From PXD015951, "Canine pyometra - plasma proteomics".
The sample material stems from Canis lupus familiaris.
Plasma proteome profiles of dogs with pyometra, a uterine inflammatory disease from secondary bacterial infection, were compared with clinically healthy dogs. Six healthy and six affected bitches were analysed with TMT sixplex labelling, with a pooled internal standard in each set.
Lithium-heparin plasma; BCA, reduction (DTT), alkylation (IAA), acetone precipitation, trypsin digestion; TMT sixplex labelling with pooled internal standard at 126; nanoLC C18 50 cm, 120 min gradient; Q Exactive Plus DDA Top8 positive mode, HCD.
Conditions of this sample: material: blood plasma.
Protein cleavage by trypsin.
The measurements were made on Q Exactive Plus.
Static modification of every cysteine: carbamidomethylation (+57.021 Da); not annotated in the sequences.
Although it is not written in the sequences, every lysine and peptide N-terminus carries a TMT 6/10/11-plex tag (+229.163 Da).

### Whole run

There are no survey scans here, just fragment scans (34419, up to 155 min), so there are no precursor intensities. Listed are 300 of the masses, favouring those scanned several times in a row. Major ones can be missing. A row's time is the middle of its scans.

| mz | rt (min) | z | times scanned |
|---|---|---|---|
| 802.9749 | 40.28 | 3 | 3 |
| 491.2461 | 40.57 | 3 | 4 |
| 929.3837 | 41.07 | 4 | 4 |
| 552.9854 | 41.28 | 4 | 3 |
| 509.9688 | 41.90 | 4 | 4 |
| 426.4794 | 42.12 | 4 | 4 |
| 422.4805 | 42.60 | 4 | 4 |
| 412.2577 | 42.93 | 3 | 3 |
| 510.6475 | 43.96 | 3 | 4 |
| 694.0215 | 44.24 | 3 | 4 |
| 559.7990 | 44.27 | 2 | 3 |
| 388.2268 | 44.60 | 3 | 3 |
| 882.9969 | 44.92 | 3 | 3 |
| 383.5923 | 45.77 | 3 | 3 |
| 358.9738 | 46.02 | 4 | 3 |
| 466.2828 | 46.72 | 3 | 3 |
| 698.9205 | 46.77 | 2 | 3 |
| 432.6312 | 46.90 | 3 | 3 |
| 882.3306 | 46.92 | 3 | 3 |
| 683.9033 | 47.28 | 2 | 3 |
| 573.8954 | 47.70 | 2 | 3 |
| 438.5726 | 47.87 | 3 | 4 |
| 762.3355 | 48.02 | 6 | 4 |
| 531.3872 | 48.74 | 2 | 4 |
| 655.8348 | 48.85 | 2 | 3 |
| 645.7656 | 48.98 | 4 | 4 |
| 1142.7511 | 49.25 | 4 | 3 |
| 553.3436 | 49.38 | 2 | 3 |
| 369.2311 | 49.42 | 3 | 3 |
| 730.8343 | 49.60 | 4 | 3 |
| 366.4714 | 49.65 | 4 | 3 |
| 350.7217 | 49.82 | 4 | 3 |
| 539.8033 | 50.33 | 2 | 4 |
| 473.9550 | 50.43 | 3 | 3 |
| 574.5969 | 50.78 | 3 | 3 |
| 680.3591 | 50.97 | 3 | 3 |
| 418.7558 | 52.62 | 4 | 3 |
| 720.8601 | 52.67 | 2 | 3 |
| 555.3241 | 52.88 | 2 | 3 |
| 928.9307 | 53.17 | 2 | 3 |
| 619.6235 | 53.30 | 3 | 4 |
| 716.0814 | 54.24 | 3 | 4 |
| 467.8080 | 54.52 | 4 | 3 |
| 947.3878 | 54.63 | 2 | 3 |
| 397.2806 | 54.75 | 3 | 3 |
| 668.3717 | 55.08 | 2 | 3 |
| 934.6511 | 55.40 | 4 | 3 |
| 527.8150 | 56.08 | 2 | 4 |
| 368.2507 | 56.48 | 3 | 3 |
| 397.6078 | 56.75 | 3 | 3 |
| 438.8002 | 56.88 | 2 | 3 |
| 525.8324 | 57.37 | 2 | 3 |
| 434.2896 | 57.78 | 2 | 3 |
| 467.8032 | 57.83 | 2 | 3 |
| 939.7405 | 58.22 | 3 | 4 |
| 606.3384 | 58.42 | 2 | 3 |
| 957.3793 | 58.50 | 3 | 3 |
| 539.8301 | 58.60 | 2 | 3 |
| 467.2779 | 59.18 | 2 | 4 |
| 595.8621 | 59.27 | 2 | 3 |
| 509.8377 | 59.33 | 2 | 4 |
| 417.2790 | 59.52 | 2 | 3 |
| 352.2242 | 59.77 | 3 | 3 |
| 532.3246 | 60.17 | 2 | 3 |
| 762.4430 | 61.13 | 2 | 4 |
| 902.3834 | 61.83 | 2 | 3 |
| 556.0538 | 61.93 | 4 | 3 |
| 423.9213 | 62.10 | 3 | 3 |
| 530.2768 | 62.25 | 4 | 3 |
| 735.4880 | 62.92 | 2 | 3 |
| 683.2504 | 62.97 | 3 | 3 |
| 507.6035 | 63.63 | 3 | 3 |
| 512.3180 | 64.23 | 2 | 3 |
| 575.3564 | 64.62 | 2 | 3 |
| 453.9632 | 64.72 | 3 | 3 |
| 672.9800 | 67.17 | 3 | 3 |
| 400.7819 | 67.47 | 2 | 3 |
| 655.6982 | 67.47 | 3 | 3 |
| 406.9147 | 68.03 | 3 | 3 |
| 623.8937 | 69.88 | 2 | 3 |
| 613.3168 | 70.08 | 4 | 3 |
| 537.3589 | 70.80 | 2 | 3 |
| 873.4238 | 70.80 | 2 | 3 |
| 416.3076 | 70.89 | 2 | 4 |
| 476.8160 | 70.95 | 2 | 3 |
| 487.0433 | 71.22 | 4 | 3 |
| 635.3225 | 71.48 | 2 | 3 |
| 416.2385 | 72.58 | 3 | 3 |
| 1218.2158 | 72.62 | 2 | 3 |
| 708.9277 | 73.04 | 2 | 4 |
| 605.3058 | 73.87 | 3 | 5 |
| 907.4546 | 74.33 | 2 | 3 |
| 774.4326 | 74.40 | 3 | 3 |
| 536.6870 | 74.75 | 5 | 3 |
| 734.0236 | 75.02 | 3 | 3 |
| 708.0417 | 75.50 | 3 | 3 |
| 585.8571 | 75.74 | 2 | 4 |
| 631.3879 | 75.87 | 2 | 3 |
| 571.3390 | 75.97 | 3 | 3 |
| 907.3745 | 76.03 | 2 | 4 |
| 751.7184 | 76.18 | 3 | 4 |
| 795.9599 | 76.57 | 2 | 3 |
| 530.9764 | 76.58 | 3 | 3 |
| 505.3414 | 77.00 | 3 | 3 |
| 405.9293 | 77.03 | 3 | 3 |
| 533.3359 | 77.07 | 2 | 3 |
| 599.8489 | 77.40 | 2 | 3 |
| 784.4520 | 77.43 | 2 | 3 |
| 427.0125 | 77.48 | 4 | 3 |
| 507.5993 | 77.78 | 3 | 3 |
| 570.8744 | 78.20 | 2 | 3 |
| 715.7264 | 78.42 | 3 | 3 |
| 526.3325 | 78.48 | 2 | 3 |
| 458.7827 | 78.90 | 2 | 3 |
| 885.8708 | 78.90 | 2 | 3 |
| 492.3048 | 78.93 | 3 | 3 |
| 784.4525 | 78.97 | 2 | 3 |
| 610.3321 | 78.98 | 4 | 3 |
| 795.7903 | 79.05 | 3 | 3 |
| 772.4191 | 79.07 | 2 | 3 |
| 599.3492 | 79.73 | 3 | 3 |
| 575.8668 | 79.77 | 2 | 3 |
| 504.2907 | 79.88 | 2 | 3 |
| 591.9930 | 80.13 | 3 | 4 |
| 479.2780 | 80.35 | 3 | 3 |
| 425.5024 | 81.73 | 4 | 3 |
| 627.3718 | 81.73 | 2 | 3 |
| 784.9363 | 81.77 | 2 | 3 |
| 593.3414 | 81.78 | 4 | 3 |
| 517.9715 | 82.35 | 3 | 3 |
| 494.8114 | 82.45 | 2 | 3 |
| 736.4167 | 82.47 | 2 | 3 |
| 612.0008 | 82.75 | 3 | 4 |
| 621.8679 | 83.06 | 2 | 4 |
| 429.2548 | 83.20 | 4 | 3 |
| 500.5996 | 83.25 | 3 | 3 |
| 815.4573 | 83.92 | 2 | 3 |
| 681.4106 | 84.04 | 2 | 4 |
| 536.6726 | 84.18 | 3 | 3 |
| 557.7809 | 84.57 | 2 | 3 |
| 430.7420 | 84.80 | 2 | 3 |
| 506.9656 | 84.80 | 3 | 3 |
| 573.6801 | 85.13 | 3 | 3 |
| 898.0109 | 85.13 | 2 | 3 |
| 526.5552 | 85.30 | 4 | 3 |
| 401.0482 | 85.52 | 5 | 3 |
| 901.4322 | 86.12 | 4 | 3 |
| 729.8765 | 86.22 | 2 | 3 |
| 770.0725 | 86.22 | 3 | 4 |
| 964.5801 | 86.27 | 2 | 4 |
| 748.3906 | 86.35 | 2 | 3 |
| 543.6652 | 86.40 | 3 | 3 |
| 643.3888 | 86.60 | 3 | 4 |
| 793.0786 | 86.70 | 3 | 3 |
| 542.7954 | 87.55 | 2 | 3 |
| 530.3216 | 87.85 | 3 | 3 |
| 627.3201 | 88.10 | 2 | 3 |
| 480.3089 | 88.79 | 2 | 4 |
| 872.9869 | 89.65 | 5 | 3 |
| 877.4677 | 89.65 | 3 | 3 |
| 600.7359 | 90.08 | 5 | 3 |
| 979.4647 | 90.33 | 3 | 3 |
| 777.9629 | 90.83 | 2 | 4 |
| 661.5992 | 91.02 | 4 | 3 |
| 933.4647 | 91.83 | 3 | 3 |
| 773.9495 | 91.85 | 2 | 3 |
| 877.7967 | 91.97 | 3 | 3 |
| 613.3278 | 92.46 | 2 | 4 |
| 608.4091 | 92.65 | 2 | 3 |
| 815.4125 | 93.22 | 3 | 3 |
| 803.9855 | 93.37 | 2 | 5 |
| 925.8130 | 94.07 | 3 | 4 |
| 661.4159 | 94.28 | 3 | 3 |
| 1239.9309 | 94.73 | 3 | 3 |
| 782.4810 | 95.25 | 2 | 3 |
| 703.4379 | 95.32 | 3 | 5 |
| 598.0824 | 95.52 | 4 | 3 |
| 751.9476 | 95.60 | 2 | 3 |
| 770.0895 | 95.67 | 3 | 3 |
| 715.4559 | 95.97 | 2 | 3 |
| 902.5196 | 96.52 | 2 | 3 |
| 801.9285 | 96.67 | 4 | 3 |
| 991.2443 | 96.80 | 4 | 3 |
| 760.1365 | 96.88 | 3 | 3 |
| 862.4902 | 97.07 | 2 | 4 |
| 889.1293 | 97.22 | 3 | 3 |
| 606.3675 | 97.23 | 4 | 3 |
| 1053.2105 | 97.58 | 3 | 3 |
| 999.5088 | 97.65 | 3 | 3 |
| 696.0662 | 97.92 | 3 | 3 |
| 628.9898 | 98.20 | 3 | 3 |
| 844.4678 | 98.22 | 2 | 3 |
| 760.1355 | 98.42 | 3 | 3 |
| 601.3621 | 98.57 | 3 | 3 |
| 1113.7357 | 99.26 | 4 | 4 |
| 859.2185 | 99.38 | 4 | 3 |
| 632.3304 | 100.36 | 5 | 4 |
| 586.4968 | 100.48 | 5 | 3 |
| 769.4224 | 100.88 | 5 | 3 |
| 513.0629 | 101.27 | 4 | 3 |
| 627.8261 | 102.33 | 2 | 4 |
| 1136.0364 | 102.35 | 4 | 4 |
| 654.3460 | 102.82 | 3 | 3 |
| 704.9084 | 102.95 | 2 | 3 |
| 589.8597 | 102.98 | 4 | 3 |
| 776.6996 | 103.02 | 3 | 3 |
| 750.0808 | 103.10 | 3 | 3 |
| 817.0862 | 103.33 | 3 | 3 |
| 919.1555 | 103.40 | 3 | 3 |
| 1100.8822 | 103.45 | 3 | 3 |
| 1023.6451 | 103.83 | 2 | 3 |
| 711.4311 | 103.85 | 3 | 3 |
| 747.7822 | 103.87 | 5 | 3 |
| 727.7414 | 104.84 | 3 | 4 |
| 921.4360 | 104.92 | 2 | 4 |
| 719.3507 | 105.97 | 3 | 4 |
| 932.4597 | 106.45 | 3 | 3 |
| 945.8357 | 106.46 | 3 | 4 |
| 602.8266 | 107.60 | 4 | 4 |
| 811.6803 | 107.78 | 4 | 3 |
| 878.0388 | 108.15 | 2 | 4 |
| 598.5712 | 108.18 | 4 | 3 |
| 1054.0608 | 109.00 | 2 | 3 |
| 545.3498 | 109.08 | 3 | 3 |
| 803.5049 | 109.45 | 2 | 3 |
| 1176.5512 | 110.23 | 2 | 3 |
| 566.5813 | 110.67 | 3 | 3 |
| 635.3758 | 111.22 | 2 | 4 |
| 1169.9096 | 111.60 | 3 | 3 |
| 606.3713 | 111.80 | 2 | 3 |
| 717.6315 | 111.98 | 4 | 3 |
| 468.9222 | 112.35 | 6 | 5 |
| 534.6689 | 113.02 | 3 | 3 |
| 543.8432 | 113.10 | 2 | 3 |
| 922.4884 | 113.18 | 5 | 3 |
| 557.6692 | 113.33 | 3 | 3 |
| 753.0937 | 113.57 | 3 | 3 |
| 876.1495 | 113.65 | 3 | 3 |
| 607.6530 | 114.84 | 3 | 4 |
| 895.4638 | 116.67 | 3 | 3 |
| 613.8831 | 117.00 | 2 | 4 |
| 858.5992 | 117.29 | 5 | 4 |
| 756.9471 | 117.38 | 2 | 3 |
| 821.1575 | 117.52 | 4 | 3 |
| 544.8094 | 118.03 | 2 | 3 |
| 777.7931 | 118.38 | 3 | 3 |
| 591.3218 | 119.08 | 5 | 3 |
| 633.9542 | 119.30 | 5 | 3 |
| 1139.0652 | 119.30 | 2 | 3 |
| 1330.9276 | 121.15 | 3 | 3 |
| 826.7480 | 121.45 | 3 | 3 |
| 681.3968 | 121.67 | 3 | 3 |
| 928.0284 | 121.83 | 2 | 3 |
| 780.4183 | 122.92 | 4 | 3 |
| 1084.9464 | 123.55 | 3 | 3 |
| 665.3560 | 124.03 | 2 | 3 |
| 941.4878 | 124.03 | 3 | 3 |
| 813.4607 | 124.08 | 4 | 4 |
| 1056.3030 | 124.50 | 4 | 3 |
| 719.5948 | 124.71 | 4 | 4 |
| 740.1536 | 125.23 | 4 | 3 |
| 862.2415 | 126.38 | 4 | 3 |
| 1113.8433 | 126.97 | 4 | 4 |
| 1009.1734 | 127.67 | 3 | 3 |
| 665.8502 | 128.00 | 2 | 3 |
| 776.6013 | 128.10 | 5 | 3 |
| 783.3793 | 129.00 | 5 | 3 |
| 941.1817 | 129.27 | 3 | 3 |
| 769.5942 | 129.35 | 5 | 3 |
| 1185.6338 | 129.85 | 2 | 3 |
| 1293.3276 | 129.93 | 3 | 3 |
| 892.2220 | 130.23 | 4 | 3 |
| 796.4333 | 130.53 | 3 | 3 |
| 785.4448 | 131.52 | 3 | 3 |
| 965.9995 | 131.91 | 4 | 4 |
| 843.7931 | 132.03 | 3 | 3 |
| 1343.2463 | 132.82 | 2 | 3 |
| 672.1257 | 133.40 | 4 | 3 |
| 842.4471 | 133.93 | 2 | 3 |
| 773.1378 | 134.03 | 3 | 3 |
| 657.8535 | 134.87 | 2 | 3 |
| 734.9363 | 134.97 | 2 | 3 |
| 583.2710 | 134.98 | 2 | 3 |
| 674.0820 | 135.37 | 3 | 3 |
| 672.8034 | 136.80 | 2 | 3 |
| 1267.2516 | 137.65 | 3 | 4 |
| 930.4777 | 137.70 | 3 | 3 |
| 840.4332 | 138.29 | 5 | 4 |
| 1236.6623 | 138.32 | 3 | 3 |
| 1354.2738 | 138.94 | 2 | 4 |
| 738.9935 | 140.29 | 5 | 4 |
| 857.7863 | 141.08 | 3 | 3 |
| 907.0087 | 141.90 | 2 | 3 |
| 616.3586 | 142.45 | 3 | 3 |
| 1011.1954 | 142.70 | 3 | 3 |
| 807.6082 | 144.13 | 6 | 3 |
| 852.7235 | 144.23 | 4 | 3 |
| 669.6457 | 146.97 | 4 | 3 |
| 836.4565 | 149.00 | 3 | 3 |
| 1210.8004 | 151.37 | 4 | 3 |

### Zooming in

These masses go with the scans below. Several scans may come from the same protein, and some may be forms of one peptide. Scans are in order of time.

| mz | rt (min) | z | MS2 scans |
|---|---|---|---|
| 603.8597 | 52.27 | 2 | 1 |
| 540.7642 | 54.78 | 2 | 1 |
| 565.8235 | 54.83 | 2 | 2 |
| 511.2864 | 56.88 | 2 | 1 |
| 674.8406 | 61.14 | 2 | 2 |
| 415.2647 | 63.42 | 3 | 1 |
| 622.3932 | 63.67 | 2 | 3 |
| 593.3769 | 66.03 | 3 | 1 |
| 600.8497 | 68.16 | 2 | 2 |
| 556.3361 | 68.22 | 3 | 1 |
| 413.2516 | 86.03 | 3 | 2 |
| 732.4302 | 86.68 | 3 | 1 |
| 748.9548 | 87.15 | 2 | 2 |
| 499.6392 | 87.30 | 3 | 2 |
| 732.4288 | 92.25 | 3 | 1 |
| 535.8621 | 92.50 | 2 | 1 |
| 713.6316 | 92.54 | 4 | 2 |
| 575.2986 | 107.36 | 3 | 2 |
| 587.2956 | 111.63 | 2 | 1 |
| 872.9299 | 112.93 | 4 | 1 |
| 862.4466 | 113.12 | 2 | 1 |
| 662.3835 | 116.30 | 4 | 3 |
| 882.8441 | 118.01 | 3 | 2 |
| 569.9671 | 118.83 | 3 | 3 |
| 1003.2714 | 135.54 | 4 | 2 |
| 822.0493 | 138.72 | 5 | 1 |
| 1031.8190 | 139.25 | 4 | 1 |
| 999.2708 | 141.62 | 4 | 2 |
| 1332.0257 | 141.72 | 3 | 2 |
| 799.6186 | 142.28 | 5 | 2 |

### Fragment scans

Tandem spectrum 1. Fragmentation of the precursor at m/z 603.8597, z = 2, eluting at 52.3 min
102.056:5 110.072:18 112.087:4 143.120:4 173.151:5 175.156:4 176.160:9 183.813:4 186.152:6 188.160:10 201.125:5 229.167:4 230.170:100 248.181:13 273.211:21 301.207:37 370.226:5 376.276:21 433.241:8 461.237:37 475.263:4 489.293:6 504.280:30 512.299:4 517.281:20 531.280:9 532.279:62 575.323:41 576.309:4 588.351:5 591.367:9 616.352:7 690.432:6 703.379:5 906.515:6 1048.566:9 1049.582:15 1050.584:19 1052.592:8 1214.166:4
Candidate sequences: {"ASEVSQK": "fairly high"}
From: Apolipoprotein A-IV (APOA4, A0A8P0SHW2)
Labelled peaks: 102.056 (imm E), 230.170 (tag ion), 273.211 (a1+), 301.207 (b1+), 370.226 (b2-H2O+), 376.276 (y1+), 489.293 (a3+), 517.281 (b3+), 591.367 (y3+), 616.352 (b4+), 690.432 (y4+), 703.379 (b5+), 906.515 (y6+)

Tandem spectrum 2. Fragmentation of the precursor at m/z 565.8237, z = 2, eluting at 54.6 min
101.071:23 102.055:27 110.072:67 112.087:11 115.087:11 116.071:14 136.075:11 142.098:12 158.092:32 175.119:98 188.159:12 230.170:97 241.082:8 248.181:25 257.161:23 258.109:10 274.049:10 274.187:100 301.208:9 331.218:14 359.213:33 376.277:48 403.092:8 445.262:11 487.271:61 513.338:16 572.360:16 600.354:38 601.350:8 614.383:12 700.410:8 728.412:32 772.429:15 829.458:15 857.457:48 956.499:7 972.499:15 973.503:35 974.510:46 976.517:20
Candidate sequences: {"EQIQEVR": "high"}
From: Apolipoprotein E (APOE, P18649)
Labelled peaks: 101.071 (imm Q), 102.055 (imm E), 112.087 (imm R-NH3), 158.092 (y1-NH3+), 175.119 (y1+), 230.170 (tag ion), 257.161 (y2-NH3+), 258.109 (int(QE)), 274.187 (y2+), 331.218 (a1+), 359.213 (b1+), 487.271 (b2+), 572.360 (a3+), 600.354 (b3+), 728.412 (b4+), 772.429 (y6+), 829.458 (a5+), 857.457 (b5+)

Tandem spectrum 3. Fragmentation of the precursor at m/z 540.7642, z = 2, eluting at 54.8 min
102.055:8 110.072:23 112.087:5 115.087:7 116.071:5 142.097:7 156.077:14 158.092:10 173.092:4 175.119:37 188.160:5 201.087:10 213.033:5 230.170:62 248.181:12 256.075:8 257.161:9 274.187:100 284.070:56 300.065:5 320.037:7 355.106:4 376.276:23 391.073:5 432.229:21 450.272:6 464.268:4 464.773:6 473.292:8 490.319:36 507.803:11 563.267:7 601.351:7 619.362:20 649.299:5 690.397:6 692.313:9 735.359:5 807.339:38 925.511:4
Candidate sequences: {"SDMEDVR": "high"}
From: Apolipoprotein E (APOE, P18649)
Labelled peaks: 102.055 (imm E), 112.087 (imm R-NH3), 158.092 (y1-NH3+), 175.119 (y1+), 230.170 (tag ion), 257.161 (y2-NH3+), 274.187 (y2+), 432.229 (b2+), 563.267 (b3+), 649.299 (y5+), 692.313 (b4+), 807.339 (b5+)

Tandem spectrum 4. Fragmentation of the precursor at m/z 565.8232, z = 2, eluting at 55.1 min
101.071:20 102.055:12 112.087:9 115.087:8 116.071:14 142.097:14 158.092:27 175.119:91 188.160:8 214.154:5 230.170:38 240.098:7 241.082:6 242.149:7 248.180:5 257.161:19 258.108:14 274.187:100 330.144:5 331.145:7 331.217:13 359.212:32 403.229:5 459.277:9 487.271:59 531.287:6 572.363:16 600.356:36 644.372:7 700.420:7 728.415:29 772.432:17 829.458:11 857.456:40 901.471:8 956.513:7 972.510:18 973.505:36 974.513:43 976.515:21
Same precursor as scan 2. Recurring here: scan 2's b1+, b2+, b3+, b4+, b5+, y1+, y2+ and y6+.
Candidate sequences: {"EQIQEVR": "high"}
From: Apolipoprotein E (APOE, P18649)
Labelled peaks: 101.071 (imm Q), 102.055 (imm E), 112.087 (imm R-NH3), 158.092 (y1-NH3+), 175.119 (y1+), 214.154 (int(QI-CO)), 230.170 (tag ion), 240.098 (int(QE-H2O)), 242.149 (int(QI)), 257.161 (y2-NH3+), 258.108 (int(QE)), 274.187 (y2+), 331.217 (a1+), 359.212 (b1+), 403.229 (y3+), 459.277 (a2+), 487.271 (b2+), 531.287 (y4+), 572.363 (a3+), 600.356 (b3+), 644.372 (y5+), 700.420 (a4+), 728.415 (b4+), 772.432 (y6+), 829.458 (a5+), 857.456 (b5+)

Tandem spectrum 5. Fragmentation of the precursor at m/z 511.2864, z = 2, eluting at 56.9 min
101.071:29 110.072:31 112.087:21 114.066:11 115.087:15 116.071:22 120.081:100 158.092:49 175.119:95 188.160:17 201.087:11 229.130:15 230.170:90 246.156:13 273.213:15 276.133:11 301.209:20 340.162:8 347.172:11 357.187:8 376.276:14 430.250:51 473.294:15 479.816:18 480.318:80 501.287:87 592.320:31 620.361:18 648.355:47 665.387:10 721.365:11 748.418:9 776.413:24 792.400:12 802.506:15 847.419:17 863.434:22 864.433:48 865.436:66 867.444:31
Candidate sequences: {"AEAFQAR": "high"}
From: Apolipoprotein E (APOE, P18649)
Labelled peaks: 101.071 (imm Q), 112.087 (imm R-NH3), 120.081 (imm F), 158.092 (y1-NH3+), 175.119 (y1+), 201.087 (int(EA)), 229.130 (y2-NH3+), 230.170 (tag ion), 246.156 (y2+), 273.213 (a1+), 276.133 (int(FQ)), 301.209 (b1+), 347.172 (int(AFQ)), 357.187 (y3-NH3+), 430.250 (b2+), 473.294 (a3+), 501.287 (b3+), 592.320 (y5+), 620.361 (a4+), 648.355 (b4+), 721.365 (y6+), 748.418 (a5+), 776.413 (b5+)

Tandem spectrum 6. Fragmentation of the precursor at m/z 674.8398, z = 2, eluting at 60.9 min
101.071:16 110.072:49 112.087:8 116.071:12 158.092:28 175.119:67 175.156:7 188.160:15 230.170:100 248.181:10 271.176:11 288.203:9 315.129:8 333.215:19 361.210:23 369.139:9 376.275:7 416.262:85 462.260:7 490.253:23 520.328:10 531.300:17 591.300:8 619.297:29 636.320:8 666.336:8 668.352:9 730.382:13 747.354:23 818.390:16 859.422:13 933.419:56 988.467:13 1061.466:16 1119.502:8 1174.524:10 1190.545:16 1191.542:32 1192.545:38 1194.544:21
Candidate sequences: {"MEEQADQIR": "high"}
From: Apolipoprotein E (APOE, P18649)
Labelled peaks: 101.071 (imm Q), 112.087 (imm R-NH3), 158.092 (y1-NH3+), 175.119 (y1+), 230.170 (tag ion), 271.176 (y2-NH3+), 288.203 (y2+), 315.129 (int(QAD)), 333.215 (a1+), 361.210 (b1+), 416.262 (y3+), 462.260 (a2+), 490.253 (b2+), 591.300 (a3+), 619.297 (b3+), 730.382 (y6+), 747.354 (b4+), 818.390 (b5+), 859.422 (y7+), 933.419 (b6+), 988.467 (y8+), 1061.466 (b7+)

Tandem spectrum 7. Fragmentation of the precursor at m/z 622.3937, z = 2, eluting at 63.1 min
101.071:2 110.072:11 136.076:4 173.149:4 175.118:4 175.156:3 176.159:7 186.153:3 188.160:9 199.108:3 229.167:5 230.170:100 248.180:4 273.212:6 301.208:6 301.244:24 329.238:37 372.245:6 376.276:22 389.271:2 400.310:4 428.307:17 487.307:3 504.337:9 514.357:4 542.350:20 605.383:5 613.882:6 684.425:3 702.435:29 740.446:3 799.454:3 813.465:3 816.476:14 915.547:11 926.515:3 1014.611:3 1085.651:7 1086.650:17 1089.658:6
Candidate sequences: {"VVNPTQK": "high"}
From: Alpha 1 antitrypsin (SERPINA1, A1ILJ0)
Labelled peaks: 101.071 (imm Q), 199.108 (int(PT)), 230.170 (tag ion), 301.244 (a1+), 329.238 (b1+), 376.276 (y1+), 400.310 (a2+), 428.307 (b2+), 487.307 (y2-NH3+), 504.337 (y2+), 514.357 (a3+), 542.350 (b3+), 605.383 (y3+), 613.882 (precursor-NH3++), 684.425 (y4-H2O+), 702.435 (y4+), 740.446 (b5+), 799.454 (y5-NH3+), 816.476 (y5+), 915.547 (y6+)

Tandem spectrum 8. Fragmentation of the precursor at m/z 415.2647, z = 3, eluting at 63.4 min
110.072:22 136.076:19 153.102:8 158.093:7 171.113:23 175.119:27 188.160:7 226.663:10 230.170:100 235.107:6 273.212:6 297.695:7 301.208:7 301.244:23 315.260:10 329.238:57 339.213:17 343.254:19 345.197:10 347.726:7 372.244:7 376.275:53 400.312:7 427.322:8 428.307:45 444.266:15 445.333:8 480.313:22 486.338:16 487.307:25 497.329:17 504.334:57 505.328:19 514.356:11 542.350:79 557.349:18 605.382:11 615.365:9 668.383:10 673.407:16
The same neutral mass as scan 7, at another charge and at about the same time. Shared peaks include that scan's b1+, b2+, b3+, y1+, y2+ and y3+.
Candidate sequences: {"VVNPTQK": "high"}
From: Alpha 1 antitrypsin (SERPINA1, A1ILJ0)
Labelled peaks: 230.170 (tag ion), 301.244 (a1+), 329.238 (b1+), 376.275 (y1+), 400.312 (a2+), 428.307 (b2+), 487.307 (y2-NH3+), 504.334 (y2+), 514.356 (a3+), 542.350 (b3+), 605.382 (y3+)

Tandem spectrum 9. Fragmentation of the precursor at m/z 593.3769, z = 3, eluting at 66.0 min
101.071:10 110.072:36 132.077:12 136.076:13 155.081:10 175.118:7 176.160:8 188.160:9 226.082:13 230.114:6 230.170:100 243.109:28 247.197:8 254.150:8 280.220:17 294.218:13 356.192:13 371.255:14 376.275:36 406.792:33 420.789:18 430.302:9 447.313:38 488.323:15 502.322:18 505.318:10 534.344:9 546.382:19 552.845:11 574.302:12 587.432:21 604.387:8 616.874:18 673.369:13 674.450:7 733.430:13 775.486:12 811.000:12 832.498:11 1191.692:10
Candidate sequences: {"KPGVYTQVAK": "high"}
From: Factor VII-activating protease (A0A8C0TDB5)
Labelled peaks: 101.071 (imm Q), 136.076 (imm Y), 230.170 (tag ion), 254.150 (int(PGV)), 294.218 (b1++), 371.255 (b3++), 376.275 (y1+), 420.789 (b4++), 447.313 (y2+), 502.322 (b5++), 546.382 (y3+), 552.845 (b6++), 587.432 (b1+), 616.874 (b7++), 775.486 (y5+), 1191.692 (y9+)

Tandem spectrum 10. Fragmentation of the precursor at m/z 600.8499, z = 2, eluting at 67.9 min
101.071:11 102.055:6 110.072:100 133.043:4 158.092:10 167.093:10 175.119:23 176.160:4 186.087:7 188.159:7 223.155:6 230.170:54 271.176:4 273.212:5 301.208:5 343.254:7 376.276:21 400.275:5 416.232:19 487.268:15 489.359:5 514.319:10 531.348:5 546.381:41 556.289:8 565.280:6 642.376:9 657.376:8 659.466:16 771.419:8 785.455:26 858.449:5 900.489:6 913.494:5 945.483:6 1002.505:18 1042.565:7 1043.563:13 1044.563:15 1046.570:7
Candidate sequences: {"ADALGQQLR": "fairly high"}
From: Apolipoprotein E (APOE, P18649)
Labelled peaks: 101.071 (imm Q), 158.092 (y1-NH3+), 175.119 (y1+), 230.170 (tag ion), 271.176 (y2-NH3+), 273.212 (a1+), 301.208 (b1+), 416.232 (b2+), 487.268 (b3+), 657.376 (b5+), 785.455 (y7+), 900.489 (y8+), 913.494 (b7+)
Probable second peptide in the scan: LGNQESSGHIGLK, 3+, precursor 600.01. Ions: 376.276 (y1+), 400.275 (b2+), 489.359 (y2+), 514.319 (b3+), 546.381 (y3+), 642.376 (b4+), 659.466 (y4+), 771.419 (b5+), 858.449 (b6+), 945.483 (b7+), 1002.505 (b8+)

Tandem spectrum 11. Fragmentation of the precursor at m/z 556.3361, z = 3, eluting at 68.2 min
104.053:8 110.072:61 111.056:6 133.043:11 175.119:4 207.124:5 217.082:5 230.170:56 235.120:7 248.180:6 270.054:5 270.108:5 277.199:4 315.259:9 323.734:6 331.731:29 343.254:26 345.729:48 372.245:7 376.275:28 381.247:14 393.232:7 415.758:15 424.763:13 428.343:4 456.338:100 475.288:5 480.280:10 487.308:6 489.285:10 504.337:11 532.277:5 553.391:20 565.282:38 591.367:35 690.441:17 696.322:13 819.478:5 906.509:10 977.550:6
Relative to scan 1, the neutral mass is about 460.28 Da heavier. Shared peaks include that scan's y1+, y3+ and y6+.
Candidate sequences: {"LLPHASEVSQK": "high"}
From: Apolipoprotein A-IV (APOA4, A0A8P0SHW2)
Labelled peaks: 110.072 (imm H), 207.124 (int(PH-CO)), 217.082 (int(SE)), 230.170 (tag ion), 235.120 (int(PH)), 315.259 (a1+), 343.254 (b1+), 345.729 (b4++), 372.245 (b5-H2O++), 376.275 (y1+), 381.247 (b5++), 415.758 (b6-H2O++), 424.763 (b6++), 428.343 (a2+), 456.338 (b2+), 480.280 (b7-H2O++), 487.308 (y2-NH3+), 489.285 (b7++), 504.337 (y2+), 553.391 (b3+), 591.367 (y3+), 819.478 (y5+), 906.509 (y6+)

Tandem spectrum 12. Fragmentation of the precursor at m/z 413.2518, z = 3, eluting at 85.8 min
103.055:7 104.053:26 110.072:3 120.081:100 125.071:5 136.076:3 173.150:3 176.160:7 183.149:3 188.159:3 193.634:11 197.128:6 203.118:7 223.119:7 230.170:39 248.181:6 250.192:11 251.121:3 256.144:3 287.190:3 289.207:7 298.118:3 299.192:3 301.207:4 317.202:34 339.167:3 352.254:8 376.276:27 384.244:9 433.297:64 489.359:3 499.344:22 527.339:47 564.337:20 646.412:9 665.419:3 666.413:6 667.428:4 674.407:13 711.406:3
Candidate sequences: {"SPLFMGK": "fairly high"}
From: Alpha 1 antitrypsin (SERPINA1, A1ILJ0)
Labelled peaks: 104.053 (imm M), 120.081 (imm F), 230.170 (tag ion), 289.207 (a1+), 317.202 (b1+), 376.276 (y1+), 433.297 (y2+), 499.344 (a3+), 527.339 (b3+), 564.337 (y3+), 646.412 (a4+), 674.407 (b4+), 711.406 (y4+)

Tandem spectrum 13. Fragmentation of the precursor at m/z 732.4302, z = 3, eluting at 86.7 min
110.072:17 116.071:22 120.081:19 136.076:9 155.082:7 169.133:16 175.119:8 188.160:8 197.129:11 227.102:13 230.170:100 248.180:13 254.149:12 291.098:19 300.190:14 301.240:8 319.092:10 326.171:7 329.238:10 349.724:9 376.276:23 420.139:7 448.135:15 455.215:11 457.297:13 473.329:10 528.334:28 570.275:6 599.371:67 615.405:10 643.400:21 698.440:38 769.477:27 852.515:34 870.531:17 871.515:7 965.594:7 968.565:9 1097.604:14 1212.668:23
Candidate sequences: {"VQAAVATIPTSKPVEEP": "high"}
From: Apolipoprotein E (APOE, P18649)
Labelled peaks: 116.071 (y1+), 169.133 (int(PV-CO)), 197.129 (int(PV)), 227.102 (y2-H2O+), 230.170 (tag ion), 326.171 (int(PVE)), 329.238 (b1+), 455.215 (y4-H2O+), 457.297 (b2+), 528.334 (b3+), 570.275 (y5+), 599.371 (b4+), 643.400 (int(PTSK)), 698.440 (b5+), 769.477 (b6+), 852.515 (b7-H2O+), 870.531 (b7+), 965.594 (b8-H2O+), 1097.604 (y8-H2O+), 1212.668 (y9+)

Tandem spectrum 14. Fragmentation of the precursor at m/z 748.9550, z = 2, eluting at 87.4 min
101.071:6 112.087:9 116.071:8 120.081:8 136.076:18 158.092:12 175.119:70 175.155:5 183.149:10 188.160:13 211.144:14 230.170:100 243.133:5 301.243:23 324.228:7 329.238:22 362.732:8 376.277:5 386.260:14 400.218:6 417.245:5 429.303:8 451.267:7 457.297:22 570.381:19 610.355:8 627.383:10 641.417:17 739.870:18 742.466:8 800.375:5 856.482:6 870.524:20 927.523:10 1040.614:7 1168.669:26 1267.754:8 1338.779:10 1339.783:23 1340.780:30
Candidate sequences: {"VGALATQPLLER": "high"}
From: Apolipoprotein E (APOE, P18649)
Labelled peaks: 101.071 (imm Q), 112.087 (imm R-NH3), 158.092 (y1-NH3+), 175.119 (y1+), 183.149 (int(PL-CO)), 211.144 (int(PL)), 230.170 (tag ion), 243.133 (int(LE)), 301.243 (a1+), 324.228 (int(PLL)), 329.238 (b1+), 386.260 (b2+), 400.218 (y3-NH3+), 417.245 (y3+), 429.303 (a3+), 457.297 (b3+), 570.381 (b4+), 610.355 (y5-NH3+), 627.383 (y5+), 641.417 (b5+), 742.466 (b6+), 856.482 (y7+), 870.524 (b7+), 927.523 (y8+), 1040.614 (y9+), 1168.669 (y11+)

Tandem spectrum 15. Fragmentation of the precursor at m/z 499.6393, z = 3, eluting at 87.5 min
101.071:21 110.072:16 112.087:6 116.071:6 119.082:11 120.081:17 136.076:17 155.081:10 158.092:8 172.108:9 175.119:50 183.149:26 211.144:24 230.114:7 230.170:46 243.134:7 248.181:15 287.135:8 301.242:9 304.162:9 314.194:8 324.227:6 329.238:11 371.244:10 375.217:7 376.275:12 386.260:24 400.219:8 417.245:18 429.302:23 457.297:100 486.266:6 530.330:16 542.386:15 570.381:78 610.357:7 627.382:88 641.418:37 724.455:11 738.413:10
Same neutral mass as scan 14, at another charge and at about the same time. Shared peaks include that scan's b1+, b2+, b3+, b4+, b5+, y1+, y3+ and y5+.
Candidate sequences: {"VGALATQPLLER": "high"}
From: Apolipoprotein E (APOE, P18649)
Labelled peaks: 101.071 (imm Q), 112.087 (imm R-NH3), 158.092 (y1-NH3+), 175.119 (y1+), 183.149 (int(PL-CO)), 211.144 (int(PL)), 230.114 (int(TQ)), 230.170 (tag ion), 243.134 (int(LE)), 287.135 (y2-NH3+), 301.242 (a1+), 304.162 (y2+), 314.194 (y5++), 324.227 (int(PLL)), 329.238 (b1+), 386.260 (b2+), 400.219 (y3-NH3+), 417.245 (y3+), 429.302 (a3+), 457.297 (b3+), 530.330 (y4+), 542.386 (a4+), 570.381 (b4+), 610.357 (y5-NH3+), 627.382 (y5+), 641.418 (b5+), 724.455 (b6-H2O+), 738.413 (y6-NH3+)

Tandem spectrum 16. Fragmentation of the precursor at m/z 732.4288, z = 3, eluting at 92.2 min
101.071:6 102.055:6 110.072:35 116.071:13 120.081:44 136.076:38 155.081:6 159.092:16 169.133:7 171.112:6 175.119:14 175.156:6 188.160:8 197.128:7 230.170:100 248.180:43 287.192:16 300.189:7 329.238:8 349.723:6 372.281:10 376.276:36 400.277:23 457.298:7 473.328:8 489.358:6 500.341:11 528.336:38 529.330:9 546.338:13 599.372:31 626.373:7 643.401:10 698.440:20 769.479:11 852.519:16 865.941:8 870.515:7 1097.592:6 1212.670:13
Same precursor as scan 13, but 6 min later. Recurring here: that scan's b1+, b2+, b3+, b4+, b5+, b6+, y1+ and y9+.
Candidate sequences: {"VQAAVATIPTSKPVEEP": "high"}
From: Apolipoprotein E (APOE, P18649)
Labelled peaks: 101.071 (imm Q), 102.055 (imm E), 116.071 (y1+), 230.170 (tag ion), 329.238 (b1+), 457.298 (b2+), 500.341 (a3+), 528.336 (b3+), 599.372 (b4+), 643.401 (int(PTSK)), 698.440 (b5+), 769.479 (b6+), 852.519 (b7-H2O+), 1212.670 (y9+)

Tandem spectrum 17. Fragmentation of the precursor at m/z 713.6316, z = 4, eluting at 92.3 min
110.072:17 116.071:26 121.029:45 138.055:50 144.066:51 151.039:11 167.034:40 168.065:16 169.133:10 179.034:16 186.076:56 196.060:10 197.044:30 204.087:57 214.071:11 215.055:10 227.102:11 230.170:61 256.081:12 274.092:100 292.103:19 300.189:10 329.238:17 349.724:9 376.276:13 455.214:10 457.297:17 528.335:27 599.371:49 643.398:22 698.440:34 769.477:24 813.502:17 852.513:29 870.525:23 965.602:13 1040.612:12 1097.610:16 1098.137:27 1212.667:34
Candidate sequences: {"VQAAVATIPTSKPVEEP with O-linked sugar of composition HexNAc1Hex1NeuAc1 (+656.228 Da); the site is not settled": "fairly high"}
From: Apolipoprotein E (APOE, P18649)
Labelled peaks: 116.071 (y1+), 138.055 (ox HexNAc fragment), 144.066 (ox HexNAc fragment), 168.065 (ox HexNAc-2H2O), 186.076 (ox HexNAc-H2O), 204.087 (ox HexNAc), 227.102 (y2-H2O+), 230.170 (tag ion), 274.092 (ox NeuAc-H2O), 292.103 (ox NeuAc), 329.238 (b1+), 455.214 (y4-H2O+), 457.297 (b2+), 528.335 (b3+), 599.371 (b4+), 643.398 (int(PTSK)), 698.440 (b5+), 769.477 (b6+), 813.502 (b12++), 852.513 (b7-H2O+), 870.525 (b7+), 965.602 (b8-H2O+), 1040.612 (b16++), 1097.610 (y8-H2O+), 1098.137 (Y0++), 1212.667 (y9+)

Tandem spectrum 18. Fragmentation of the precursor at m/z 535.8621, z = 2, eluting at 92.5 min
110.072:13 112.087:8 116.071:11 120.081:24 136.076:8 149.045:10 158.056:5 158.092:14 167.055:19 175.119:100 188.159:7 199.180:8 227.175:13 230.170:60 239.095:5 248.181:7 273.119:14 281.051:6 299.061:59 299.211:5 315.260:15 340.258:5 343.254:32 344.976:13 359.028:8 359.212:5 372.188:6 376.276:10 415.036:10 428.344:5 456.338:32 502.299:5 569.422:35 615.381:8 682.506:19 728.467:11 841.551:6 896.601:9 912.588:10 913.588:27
Candidate sequences: {"LIIIVDR": "high"}
From: Alpha 1 antitrypsin (SERPINA1, A1ILJ0)
Labelled peaks: 112.087 (imm R-NH3), 158.092 (y1-NH3+), 175.119 (y1+), 199.180 (int(II-CO)), 227.175 (int(II)), 230.170 (tag ion), 273.119 (y2-NH3+), 315.260 (a1+), 340.258 (int(III)), 343.254 (b1+), 372.188 (y3-NH3+), 428.344 (a2+), 456.338 (b2+), 502.299 (y4+), 569.422 (b3+), 615.381 (y5+), 682.506 (b4+), 728.467 (y6+), 896.601 (b6+)

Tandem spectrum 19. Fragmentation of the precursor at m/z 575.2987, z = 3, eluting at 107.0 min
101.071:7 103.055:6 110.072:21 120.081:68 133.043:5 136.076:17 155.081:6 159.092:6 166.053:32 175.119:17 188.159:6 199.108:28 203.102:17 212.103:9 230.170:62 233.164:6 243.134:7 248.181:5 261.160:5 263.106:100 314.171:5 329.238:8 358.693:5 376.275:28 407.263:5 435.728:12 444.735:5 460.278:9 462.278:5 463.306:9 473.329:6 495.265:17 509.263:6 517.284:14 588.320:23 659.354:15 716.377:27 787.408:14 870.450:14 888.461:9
Candidate sequences: {"GTEAAGATFLEAIPM[+15.9949]": "high"}
From: Alpha 1 antitrypsin (SERPINA1, A1ILJ0)
Labelled peaks: 120.081 (imm F), 166.053 (y1+), 199.108 (y2-CH4SO+), 230.170 (tag ion), 233.164 (int(FL-CO)), 243.134 (int(LE)), 261.160 (int(FL)), 263.106 (y2+), 314.171 (int(LEA)), 517.284 (b3+), 588.320 (b4+), 659.354 (b5+), 716.377 (b6+), 787.408 (b7+), 870.450 (b8-H2O+), 888.461 (b8+)

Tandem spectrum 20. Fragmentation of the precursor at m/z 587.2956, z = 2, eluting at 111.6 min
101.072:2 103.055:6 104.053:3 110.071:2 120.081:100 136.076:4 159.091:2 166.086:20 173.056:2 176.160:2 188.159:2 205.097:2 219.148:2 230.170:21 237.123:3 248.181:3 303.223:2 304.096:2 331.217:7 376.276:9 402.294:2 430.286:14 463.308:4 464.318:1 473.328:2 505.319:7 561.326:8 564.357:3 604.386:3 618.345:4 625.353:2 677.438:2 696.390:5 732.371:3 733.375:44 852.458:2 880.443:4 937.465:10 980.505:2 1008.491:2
Candidate sequences: no confident match
Several fragments fit a peptide of similar m/z: TVMGDFGAFVEK, 3+, precursor 586.99. Ions: 376.276 (y1+), 430.286 (b2+), 505.319 (y2+), 561.326 (b3+), 604.386 (y3+), 618.345 (b4+), 733.375 (b5+), 880.443 (b6+), 937.465 (b7+)

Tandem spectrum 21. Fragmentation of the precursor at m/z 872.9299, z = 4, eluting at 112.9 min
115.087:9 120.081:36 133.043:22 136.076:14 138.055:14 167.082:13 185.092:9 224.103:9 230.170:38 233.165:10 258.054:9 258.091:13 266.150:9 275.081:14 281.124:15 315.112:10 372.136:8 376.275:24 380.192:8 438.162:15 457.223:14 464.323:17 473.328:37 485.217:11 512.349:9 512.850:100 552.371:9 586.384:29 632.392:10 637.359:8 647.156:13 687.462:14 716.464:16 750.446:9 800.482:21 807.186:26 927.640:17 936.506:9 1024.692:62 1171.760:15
Candidate sequences: {"WEYCDVSACSALDIADPEGSLTEPLTK selected as M+3": "low"}
From: Factor VII-activating protease (A0A8C0TDB5), if the peptide is right
Labelled peaks: 133.043 (imm C(cam)), 136.076 (imm Y), 230.170 (tag ion), 376.275 (y1+), 687.462 (y4+)

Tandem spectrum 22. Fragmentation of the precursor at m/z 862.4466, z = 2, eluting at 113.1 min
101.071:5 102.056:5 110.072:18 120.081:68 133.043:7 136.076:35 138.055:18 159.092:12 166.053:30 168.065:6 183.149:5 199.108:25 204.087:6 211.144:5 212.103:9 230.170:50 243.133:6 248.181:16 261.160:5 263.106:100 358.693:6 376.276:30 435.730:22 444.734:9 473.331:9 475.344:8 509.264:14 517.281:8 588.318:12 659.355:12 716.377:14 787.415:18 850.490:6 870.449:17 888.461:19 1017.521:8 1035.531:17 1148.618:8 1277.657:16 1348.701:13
Same neutral mass as scan 19, in a different charge state, but 6 min later. Recurring here: that scan's b3+, b4+, b5+, b6+, b7+, b8+, y1+ and y2+.
Candidate sequences: {"GTEAAGATFLEAIPM[+15.9949]": "fairly high"}
From: Alpha 1 antitrypsin (SERPINA1, A1ILJ0)
Labelled peaks: 102.056 (imm E), 120.081 (imm F), 166.053 (y1+), 183.149 (int(IP-CO)), 199.108 (y2-CH4SO+), 211.144 (int(IP)), 230.170 (tag ion), 243.133 (int(LE)), 261.160 (int(FL)), 263.106 (y2+), 517.281 (b3+), 588.318 (b4+), 659.355 (b5+), 716.377 (b6+), 787.415 (b7+), 870.449 (b8-H2O+), 888.461 (b8+), 1017.521 (b9-H2O+), 1035.531 (b9+), 1148.618 (b10+), 1277.657 (b11+), 1348.701 (b12+)

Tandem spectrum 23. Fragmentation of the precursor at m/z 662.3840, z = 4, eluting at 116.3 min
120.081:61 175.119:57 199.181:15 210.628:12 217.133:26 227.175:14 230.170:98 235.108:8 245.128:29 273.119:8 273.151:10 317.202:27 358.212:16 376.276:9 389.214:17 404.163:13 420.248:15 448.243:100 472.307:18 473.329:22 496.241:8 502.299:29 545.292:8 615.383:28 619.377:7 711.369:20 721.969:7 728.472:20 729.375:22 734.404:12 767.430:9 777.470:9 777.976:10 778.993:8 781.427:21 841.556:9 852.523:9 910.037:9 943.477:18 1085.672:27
Compared with scan 18, this peptide measures about 1575.80 Da heavier. Shared peaks include scan 18's y1+, y4+, y5+ and y6+.
Candidate sequences: {"SMPPSVDFNKPFLIIIVDR": "high"}
From: Alpha 1 antitrypsin (SERPINA1, A1ILJ0)
Labelled peaks: 120.081 (imm F), 175.119 (y1+), 199.181 (int(LI-CO)), 217.133 (int(PF-CO)), 227.175 (int(LI)), 230.170 (tag ion), 245.128 (int(PF)), 273.119 (y2-NH3+), 317.202 (b1+), 358.212 (int(PFL)), 389.214 (y3+), 420.248 (a2+), 448.243 (b2+), 472.307 (int(NK)), 496.241 (int(PPSVD)), 502.299 (y4+), 545.292 (b3+), 615.383 (y5+), 619.377 (int(FNK)), 711.369 (b5-H2O+), 721.969 (y10++), 728.472 (y6+), 729.375 (b5+), 734.404 (int(DFNK)), 778.993 (y11++), 781.427 (b10++), 841.556 (y7+), 852.523 (y12++), 910.037 (y13++), 943.477 (b7+), 1085.672 (y9+)

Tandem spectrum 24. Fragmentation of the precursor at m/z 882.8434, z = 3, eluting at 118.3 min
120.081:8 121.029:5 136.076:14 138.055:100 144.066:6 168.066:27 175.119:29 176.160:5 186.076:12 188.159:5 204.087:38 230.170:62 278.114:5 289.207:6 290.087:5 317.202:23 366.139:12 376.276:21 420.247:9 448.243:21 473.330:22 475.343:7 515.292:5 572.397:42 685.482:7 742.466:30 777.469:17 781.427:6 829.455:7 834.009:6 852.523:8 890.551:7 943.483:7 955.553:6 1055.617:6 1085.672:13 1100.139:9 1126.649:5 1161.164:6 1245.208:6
The same neutral mass as scan 23, in a different charge state, but 2 min later. Shared peaks include that scan's b1+, b2+, b7+, b10++, y1+, y9+ and y12++.
Candidate sequences: {"SMPPSVDFNKPFLIIIVDR": "medium"}
From: Alpha 1 antitrypsin (SERPINA1, A1ILJ0), if the peptide is right
Labelled peaks: 120.081 (imm F), 175.119 (y1+), 230.170 (tag ion), 289.207 (a1+), 317.202 (b1+), 420.247 (a2+), 448.243 (b2+), 781.427 (b10++), 852.523 (y12++), 943.483 (b7+), 1085.672 (y9+), 1100.139 (y17++)

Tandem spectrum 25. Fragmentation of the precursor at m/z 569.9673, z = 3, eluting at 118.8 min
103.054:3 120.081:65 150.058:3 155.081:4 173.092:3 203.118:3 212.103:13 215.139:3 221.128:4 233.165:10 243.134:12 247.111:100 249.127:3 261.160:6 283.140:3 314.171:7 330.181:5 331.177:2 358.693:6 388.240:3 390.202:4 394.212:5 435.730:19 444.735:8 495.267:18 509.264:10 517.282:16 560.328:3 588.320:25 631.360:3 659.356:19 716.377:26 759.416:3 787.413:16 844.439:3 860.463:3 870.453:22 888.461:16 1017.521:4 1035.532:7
Against scan 19, this peptide measures about 15.99 Da lighter. The peaks in common include scan 19's b3+, b4+, b5+, b6+, b7+ and b8+. Moved by the same mass: scan 19's y1+ to 150.058, y2+ to 247.111.
Candidate sequences: {"GTEAAGATFLEAIPM": "high"}
From: Alpha 1 antitrypsin (SERPINA1, A1ILJ0)
Labelled peaks: 120.081 (imm F), 150.058 (y1+), 155.081 (int(AT-H2O)), 173.092 (int(AT)), 215.139 (int(LE-CO)), 233.165 (int(FL-CO)), 243.134 (int(LE)), 247.111 (y2+), 261.160 (int(FL)), 314.171 (int(LEA)), 388.240 (b2+), 390.202 (int(FLE)), 517.282 (b3+), 560.328 (a4+), 588.320 (b4+), 631.360 (a5+), 659.356 (b5+), 716.377 (b6+), 759.416 (a7+), 787.413 (b7+), 860.463 (a8+), 870.453 (b8-H2O+), 888.461 (b8+), 1017.521 (b9-H2O+), 1035.532 (b9+)

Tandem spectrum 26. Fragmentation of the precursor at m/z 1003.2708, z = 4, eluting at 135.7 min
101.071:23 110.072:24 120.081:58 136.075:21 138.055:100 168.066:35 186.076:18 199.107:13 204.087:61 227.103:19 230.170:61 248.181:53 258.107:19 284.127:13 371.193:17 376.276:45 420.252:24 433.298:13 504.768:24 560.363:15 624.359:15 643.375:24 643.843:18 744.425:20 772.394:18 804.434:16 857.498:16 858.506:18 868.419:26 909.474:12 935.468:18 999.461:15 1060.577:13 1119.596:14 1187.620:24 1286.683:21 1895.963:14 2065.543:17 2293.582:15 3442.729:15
Candidate sequences: {"WVQTLSDQVQEGVLNTQVTQELTALMDETM[+15.9949]K": "fairly high"}
From: Apolipoprotein E (APOE, P18649)
Labelled peaks: 101.071 (imm Q), 230.170 (tag ion), 371.193 (int(QEL)), 376.276 (y1+), 624.359 (y3+), 643.375 (b3+), 744.425 (b4+), 857.498 (b5+), 868.419 (y5+), 935.468 (y6-CH4SO+), 999.461 (y6+), 1187.620 (b8+), 1286.683 (b9+)

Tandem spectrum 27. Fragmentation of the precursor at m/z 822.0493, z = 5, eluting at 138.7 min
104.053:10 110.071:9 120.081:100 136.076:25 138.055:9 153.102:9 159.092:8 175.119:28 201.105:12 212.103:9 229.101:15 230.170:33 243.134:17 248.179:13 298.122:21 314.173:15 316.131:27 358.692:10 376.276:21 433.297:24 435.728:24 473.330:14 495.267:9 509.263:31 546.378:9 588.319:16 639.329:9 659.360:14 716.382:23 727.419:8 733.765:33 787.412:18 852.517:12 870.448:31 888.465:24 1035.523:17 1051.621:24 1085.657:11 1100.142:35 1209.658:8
Against scan 23, this peptide measures about 1459.70 Da heavier. Recurring here: that scan's y1+, y9+ and y12++.
Candidate sequences: {"GTEAAGATFLEAIPMSMPPSVDFNKPFLIIIVDR": "fairly high"}
From: Alpha 1 antitrypsin (SERPINA1, A1ILJ0)
Labelled peaks: 104.053 (imm M), 120.081 (imm F), 175.119 (y1+), 201.105 (int(PM-CO)), 229.101 (int(PM)), 230.170 (tag ion), 243.134 (int(LE)), 298.122 (int(PMS-H2O)), 314.173 (int(LEA)), 316.131 (int(PMS)), 588.319 (b4+), 659.360 (b5+), 716.382 (b6+), 733.765 (y17+++), 787.412 (b7+), 852.517 (y12++), 870.448 (b8-H2O+), 888.465 (b8+), 1035.523 (b9+), 1051.621 (y16++), 1085.657 (y9+), 1100.142 (y17++)

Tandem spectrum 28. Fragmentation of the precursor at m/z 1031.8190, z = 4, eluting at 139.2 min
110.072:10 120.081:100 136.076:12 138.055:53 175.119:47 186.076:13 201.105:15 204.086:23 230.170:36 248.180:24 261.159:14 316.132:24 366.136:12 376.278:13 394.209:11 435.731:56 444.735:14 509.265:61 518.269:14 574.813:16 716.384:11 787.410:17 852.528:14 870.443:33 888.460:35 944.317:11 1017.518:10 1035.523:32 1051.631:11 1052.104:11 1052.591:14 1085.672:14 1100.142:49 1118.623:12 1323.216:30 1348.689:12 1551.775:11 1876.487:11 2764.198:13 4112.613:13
Candidate sequences: {"GTEAAGATFLEAIPM[+15.9949]SMPPSVDFNKPFLIIIVDR selected as M+2": "low", "GTEAAGATFLEAIPMSM[+15.9949]PPSVDFNKPFLIIIVDR selected as M+2": "low", "GTEAAGATFLEAIP[+15.9949]MSMPPSVDFNKPFLIIIVDR selected as M+2": "very low"}
These differ only in where the modification sits.
From: Alpha 1 antitrypsin (SERPINA1, A1ILJ0)
Labelled peaks (top candidate): 120.081 (imm F), 175.119 (y1+), 230.170 (tag ion), 261.159 (int(FL)), 316.132 (int(SMP)), 716.384 (b6+), 787.410 (b7+), 852.528 (y12++), 870.443 (b8-H2O+), 888.460 (b8+), 1017.518 (b9-H2O+), 1035.523 (b9+), 1051.631 (y16++), 1085.672 (y9+), 1100.142 (y17++), 1348.689 (b12+)

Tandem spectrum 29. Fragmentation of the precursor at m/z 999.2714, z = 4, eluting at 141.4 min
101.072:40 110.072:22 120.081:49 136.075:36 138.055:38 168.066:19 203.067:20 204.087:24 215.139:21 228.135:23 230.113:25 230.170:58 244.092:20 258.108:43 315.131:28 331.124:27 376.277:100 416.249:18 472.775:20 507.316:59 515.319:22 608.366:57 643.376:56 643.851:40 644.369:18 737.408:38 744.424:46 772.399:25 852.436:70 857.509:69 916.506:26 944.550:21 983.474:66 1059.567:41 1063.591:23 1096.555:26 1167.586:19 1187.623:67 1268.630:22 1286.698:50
Against scan 26, the neutral mass is about 16.00 Da lighter. The peaks in common include that scan's b3+, b4+, b5+, b8+, b9+ and y1+. Moved by the same mass: scan 26's y3+ to 608.366, y5+ to 852.436, y6+ to 983.474.
Candidate sequences: {"WVQTLSDQVQEGVLNTQVTQELTALMDETMK": "high"}
From: Apolipoprotein E (APOE, P18649)
Labelled peaks: 101.072 (imm Q), 203.067 (int(SD)), 215.139 (int(TL)), 228.135 (int(VQ)), 230.113 (int(QT)), 230.170 (tag ion), 244.092 (int(DQ)), 258.108 (int(QE)), 315.131 (int(QEG)), 331.124 (int(SDQ)), 376.277 (y1+), 416.249 (b1+), 507.316 (y2+), 515.319 (b2+), 608.366 (y3+), 643.376 (b3+), 737.408 (y4+), 744.424 (b4+), 852.436 (y5+), 857.509 (b5+), 944.550 (b6+), 983.474 (y6+), 1059.567 (b7+), 1096.555 (y7+), 1167.586 (y8+), 1187.623 (b8+), 1268.630 (y9+), 1286.698 (b9+)

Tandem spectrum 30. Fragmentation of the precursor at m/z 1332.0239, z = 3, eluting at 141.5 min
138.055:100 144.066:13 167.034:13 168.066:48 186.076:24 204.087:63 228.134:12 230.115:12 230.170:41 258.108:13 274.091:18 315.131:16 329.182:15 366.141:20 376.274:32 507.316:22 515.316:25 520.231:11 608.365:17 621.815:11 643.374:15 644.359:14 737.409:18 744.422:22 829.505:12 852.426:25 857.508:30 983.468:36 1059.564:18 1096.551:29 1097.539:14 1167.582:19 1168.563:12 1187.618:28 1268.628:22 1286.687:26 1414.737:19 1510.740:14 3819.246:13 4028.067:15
Same neutral mass as scan 29, in a different charge state and at about the same time. Recurring here: that scan's y2+, y3+, y4+, y5+, y6+, y7+, y8+ and y9+.
Candidate sequences: {"WVQTLSDQVQEGVLNTQVTQELTALMDETMK": "high"}
From: Apolipoprotein E (APOE, P18649)
Labelled peaks: 228.134 (int(VQ)), 230.170 (tag ion), 258.108 (int(QE)), 315.131 (int(QEG)), 329.182 (int(VQT)), 376.274 (y1+), 507.316 (y2+), 515.316 (b2+), 608.365 (y3+), 643.374 (b3+), 737.409 (y4+), 744.422 (b4+), 829.505 (a5+), 852.426 (y5+), 857.508 (b5+), 983.468 (y6+), 1059.564 (b7+), 1096.551 (y7+), 1167.582 (y8+), 1187.618 (b8+), 1268.628 (y9+), 1286.687 (b9+), 1414.737 (b10+), 1510.740 (y11+)

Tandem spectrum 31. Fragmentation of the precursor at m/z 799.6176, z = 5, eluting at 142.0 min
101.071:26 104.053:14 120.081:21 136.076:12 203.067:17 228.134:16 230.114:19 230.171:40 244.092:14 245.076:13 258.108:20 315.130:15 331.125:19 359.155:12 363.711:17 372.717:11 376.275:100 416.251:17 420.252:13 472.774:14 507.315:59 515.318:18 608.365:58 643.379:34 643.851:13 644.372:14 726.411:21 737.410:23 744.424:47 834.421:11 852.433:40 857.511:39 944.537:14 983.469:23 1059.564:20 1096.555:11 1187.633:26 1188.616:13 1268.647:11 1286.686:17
The same neutral mass as scan 30, in a different charge state. Shared peaks include scan 30's y1+, y2+, y3+, y4+, y5+, y6+, y7+ and y9+.
Candidate sequences: {"WVQTLSDQVQEGVLNTQVTQELTALMDETMK": "high"}
From: Apolipoprotein E (APOE, P18649)
Labelled peaks: 101.071 (imm Q), 104.053 (imm M), 203.067 (int(SD)), 228.134 (int(VQ)), 230.114 (int(QT)), 230.171 (tag ion), 244.092 (int(DQ)), 245.076 (int(DE)), 258.108 (int(QE)), 315.130 (int(QEG)), 331.125 (int(SDQ)), 359.155 (int(TQE)), 376.275 (y1+), 416.251 (b1+), 507.315 (y2+), 515.318 (b2+), 608.365 (y3+), 643.379 (b3+), 726.411 (b4-H2O+), 737.410 (y4+), 744.424 (b4+), 834.421 (y5-H2O+), 852.433 (y5+), 857.511 (b5+), 944.537 (b6+), 983.469 (y6+), 1059.564 (b7+), 1096.555 (y7+), 1187.633 (b8+), 1188.616 (y19-H2O++), 1268.647 (y9+), 1286.686 (b9+)

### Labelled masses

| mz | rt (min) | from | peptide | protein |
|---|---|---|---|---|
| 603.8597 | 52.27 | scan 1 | ASEVSQK | APOA4 |
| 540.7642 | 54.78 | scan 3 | SDMEDVR | APOE |
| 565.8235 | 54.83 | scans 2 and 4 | EQIQEVR | APOE |
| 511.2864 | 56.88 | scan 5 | AEAFQAR | APOE |
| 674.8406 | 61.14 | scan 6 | MEEQADQIR | APOE |
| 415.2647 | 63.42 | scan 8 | VVNPTQK | SERPINA1 |
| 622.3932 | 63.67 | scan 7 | VVNPTQK | SERPINA1 |
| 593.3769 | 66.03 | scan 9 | KPGVYTQVAK | Factor VII-activating protease (A0A8C0TDB5) |
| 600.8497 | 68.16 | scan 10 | ADALGQQLR | APOE |
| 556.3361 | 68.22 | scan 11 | LLPHASEVSQK | APOA4 |
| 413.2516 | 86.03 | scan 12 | SPLFMGK | SERPINA1 |
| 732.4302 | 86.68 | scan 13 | VQAAVATIPTSKPVEEP | APOE |
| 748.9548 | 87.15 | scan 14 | VGALATQPLLER | APOE |
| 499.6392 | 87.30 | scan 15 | VGALATQPLLER | APOE |
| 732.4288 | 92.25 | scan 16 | VQAAVATIPTSKPVEEP | APOE |
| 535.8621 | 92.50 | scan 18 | LIIIVDR | SERPINA1 |
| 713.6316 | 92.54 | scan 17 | VQAAVATIPTSKPVEEP + O-linked sugar of composition HexNAc1Hex1NeuAc1 (+656.228 Da) (site open) | APOE |
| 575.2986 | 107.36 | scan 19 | GTEAAGATFLEAIPM[+15.9949] | SERPINA1 |
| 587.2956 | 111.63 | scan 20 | no label | - |
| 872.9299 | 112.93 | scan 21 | WEYCDVSACSALDIADPEGSLTEPLTK selected as M+3 (uncertain) | Factor VII-activating protease (A0A8C0TDB5), if the peptide is right |
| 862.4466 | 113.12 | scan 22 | GTEAAGATFLEAIPM[+15.9949] | SERPINA1 |
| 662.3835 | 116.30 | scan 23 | SMPPSVDFNKPFLIIIVDR | SERPINA1 |
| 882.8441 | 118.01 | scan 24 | SMPPSVDFNKPFLIIIVDR (uncertain) | SERPINA1, if the peptide is right |
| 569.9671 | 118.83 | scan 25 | GTEAAGATFLEAIPM | SERPINA1 |
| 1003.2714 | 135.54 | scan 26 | WVQTLSDQVQEGVLNTQVTQELTALMDETM[+15.9949]K | APOE |
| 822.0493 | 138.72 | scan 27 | GTEAAGATFLEAIPMSMPPSVDFNKPFLIIIVDR | SERPINA1 |
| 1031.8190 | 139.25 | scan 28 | GTEAAGATFLEAIPM[+15.9949]SMPPSVDFNKPFLIIIVDR selected as M+2 (site uncertain) | SERPINA1 |
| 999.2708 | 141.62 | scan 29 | WVQTLSDQVQEGVLNTQVTQELTALMDETMK | APOE |
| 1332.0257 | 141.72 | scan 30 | WVQTLSDQVQEGVLNTQVTQELTALMDETMK | APOE |
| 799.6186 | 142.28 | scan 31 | WVQTLSDQVQEGVLNTQVTQELTALMDETMK | APOE |

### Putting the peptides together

- Scans 1 and 11: 2 peptides of Apolipoprotein A-IV (APOA4, A0A8P0SHW2). These scans cover residues 113-123 of its 402 residues.
- Scans 2, 3, 4, 5, 6, 10, 13, 14, 15, 16, 17, 26, 29, 30 and 31: 8 peptides of Apolipoprotein E (APOE, P18649). These scans cover residues 63-93, 130-136, 219-239, 258-264, 267-275, 278-284 and 307-323 of its 323 residues.
- Scans 7, 8, 12, 18, 19, 22, 23, 25, 27 and 28: 6 peptides of Alpha 1 antitrypsin (SERPINA1, A1ILJ0). These scans cover residues 365-398 and 402-415 of its 415 residues. Scan 24 may belong here too.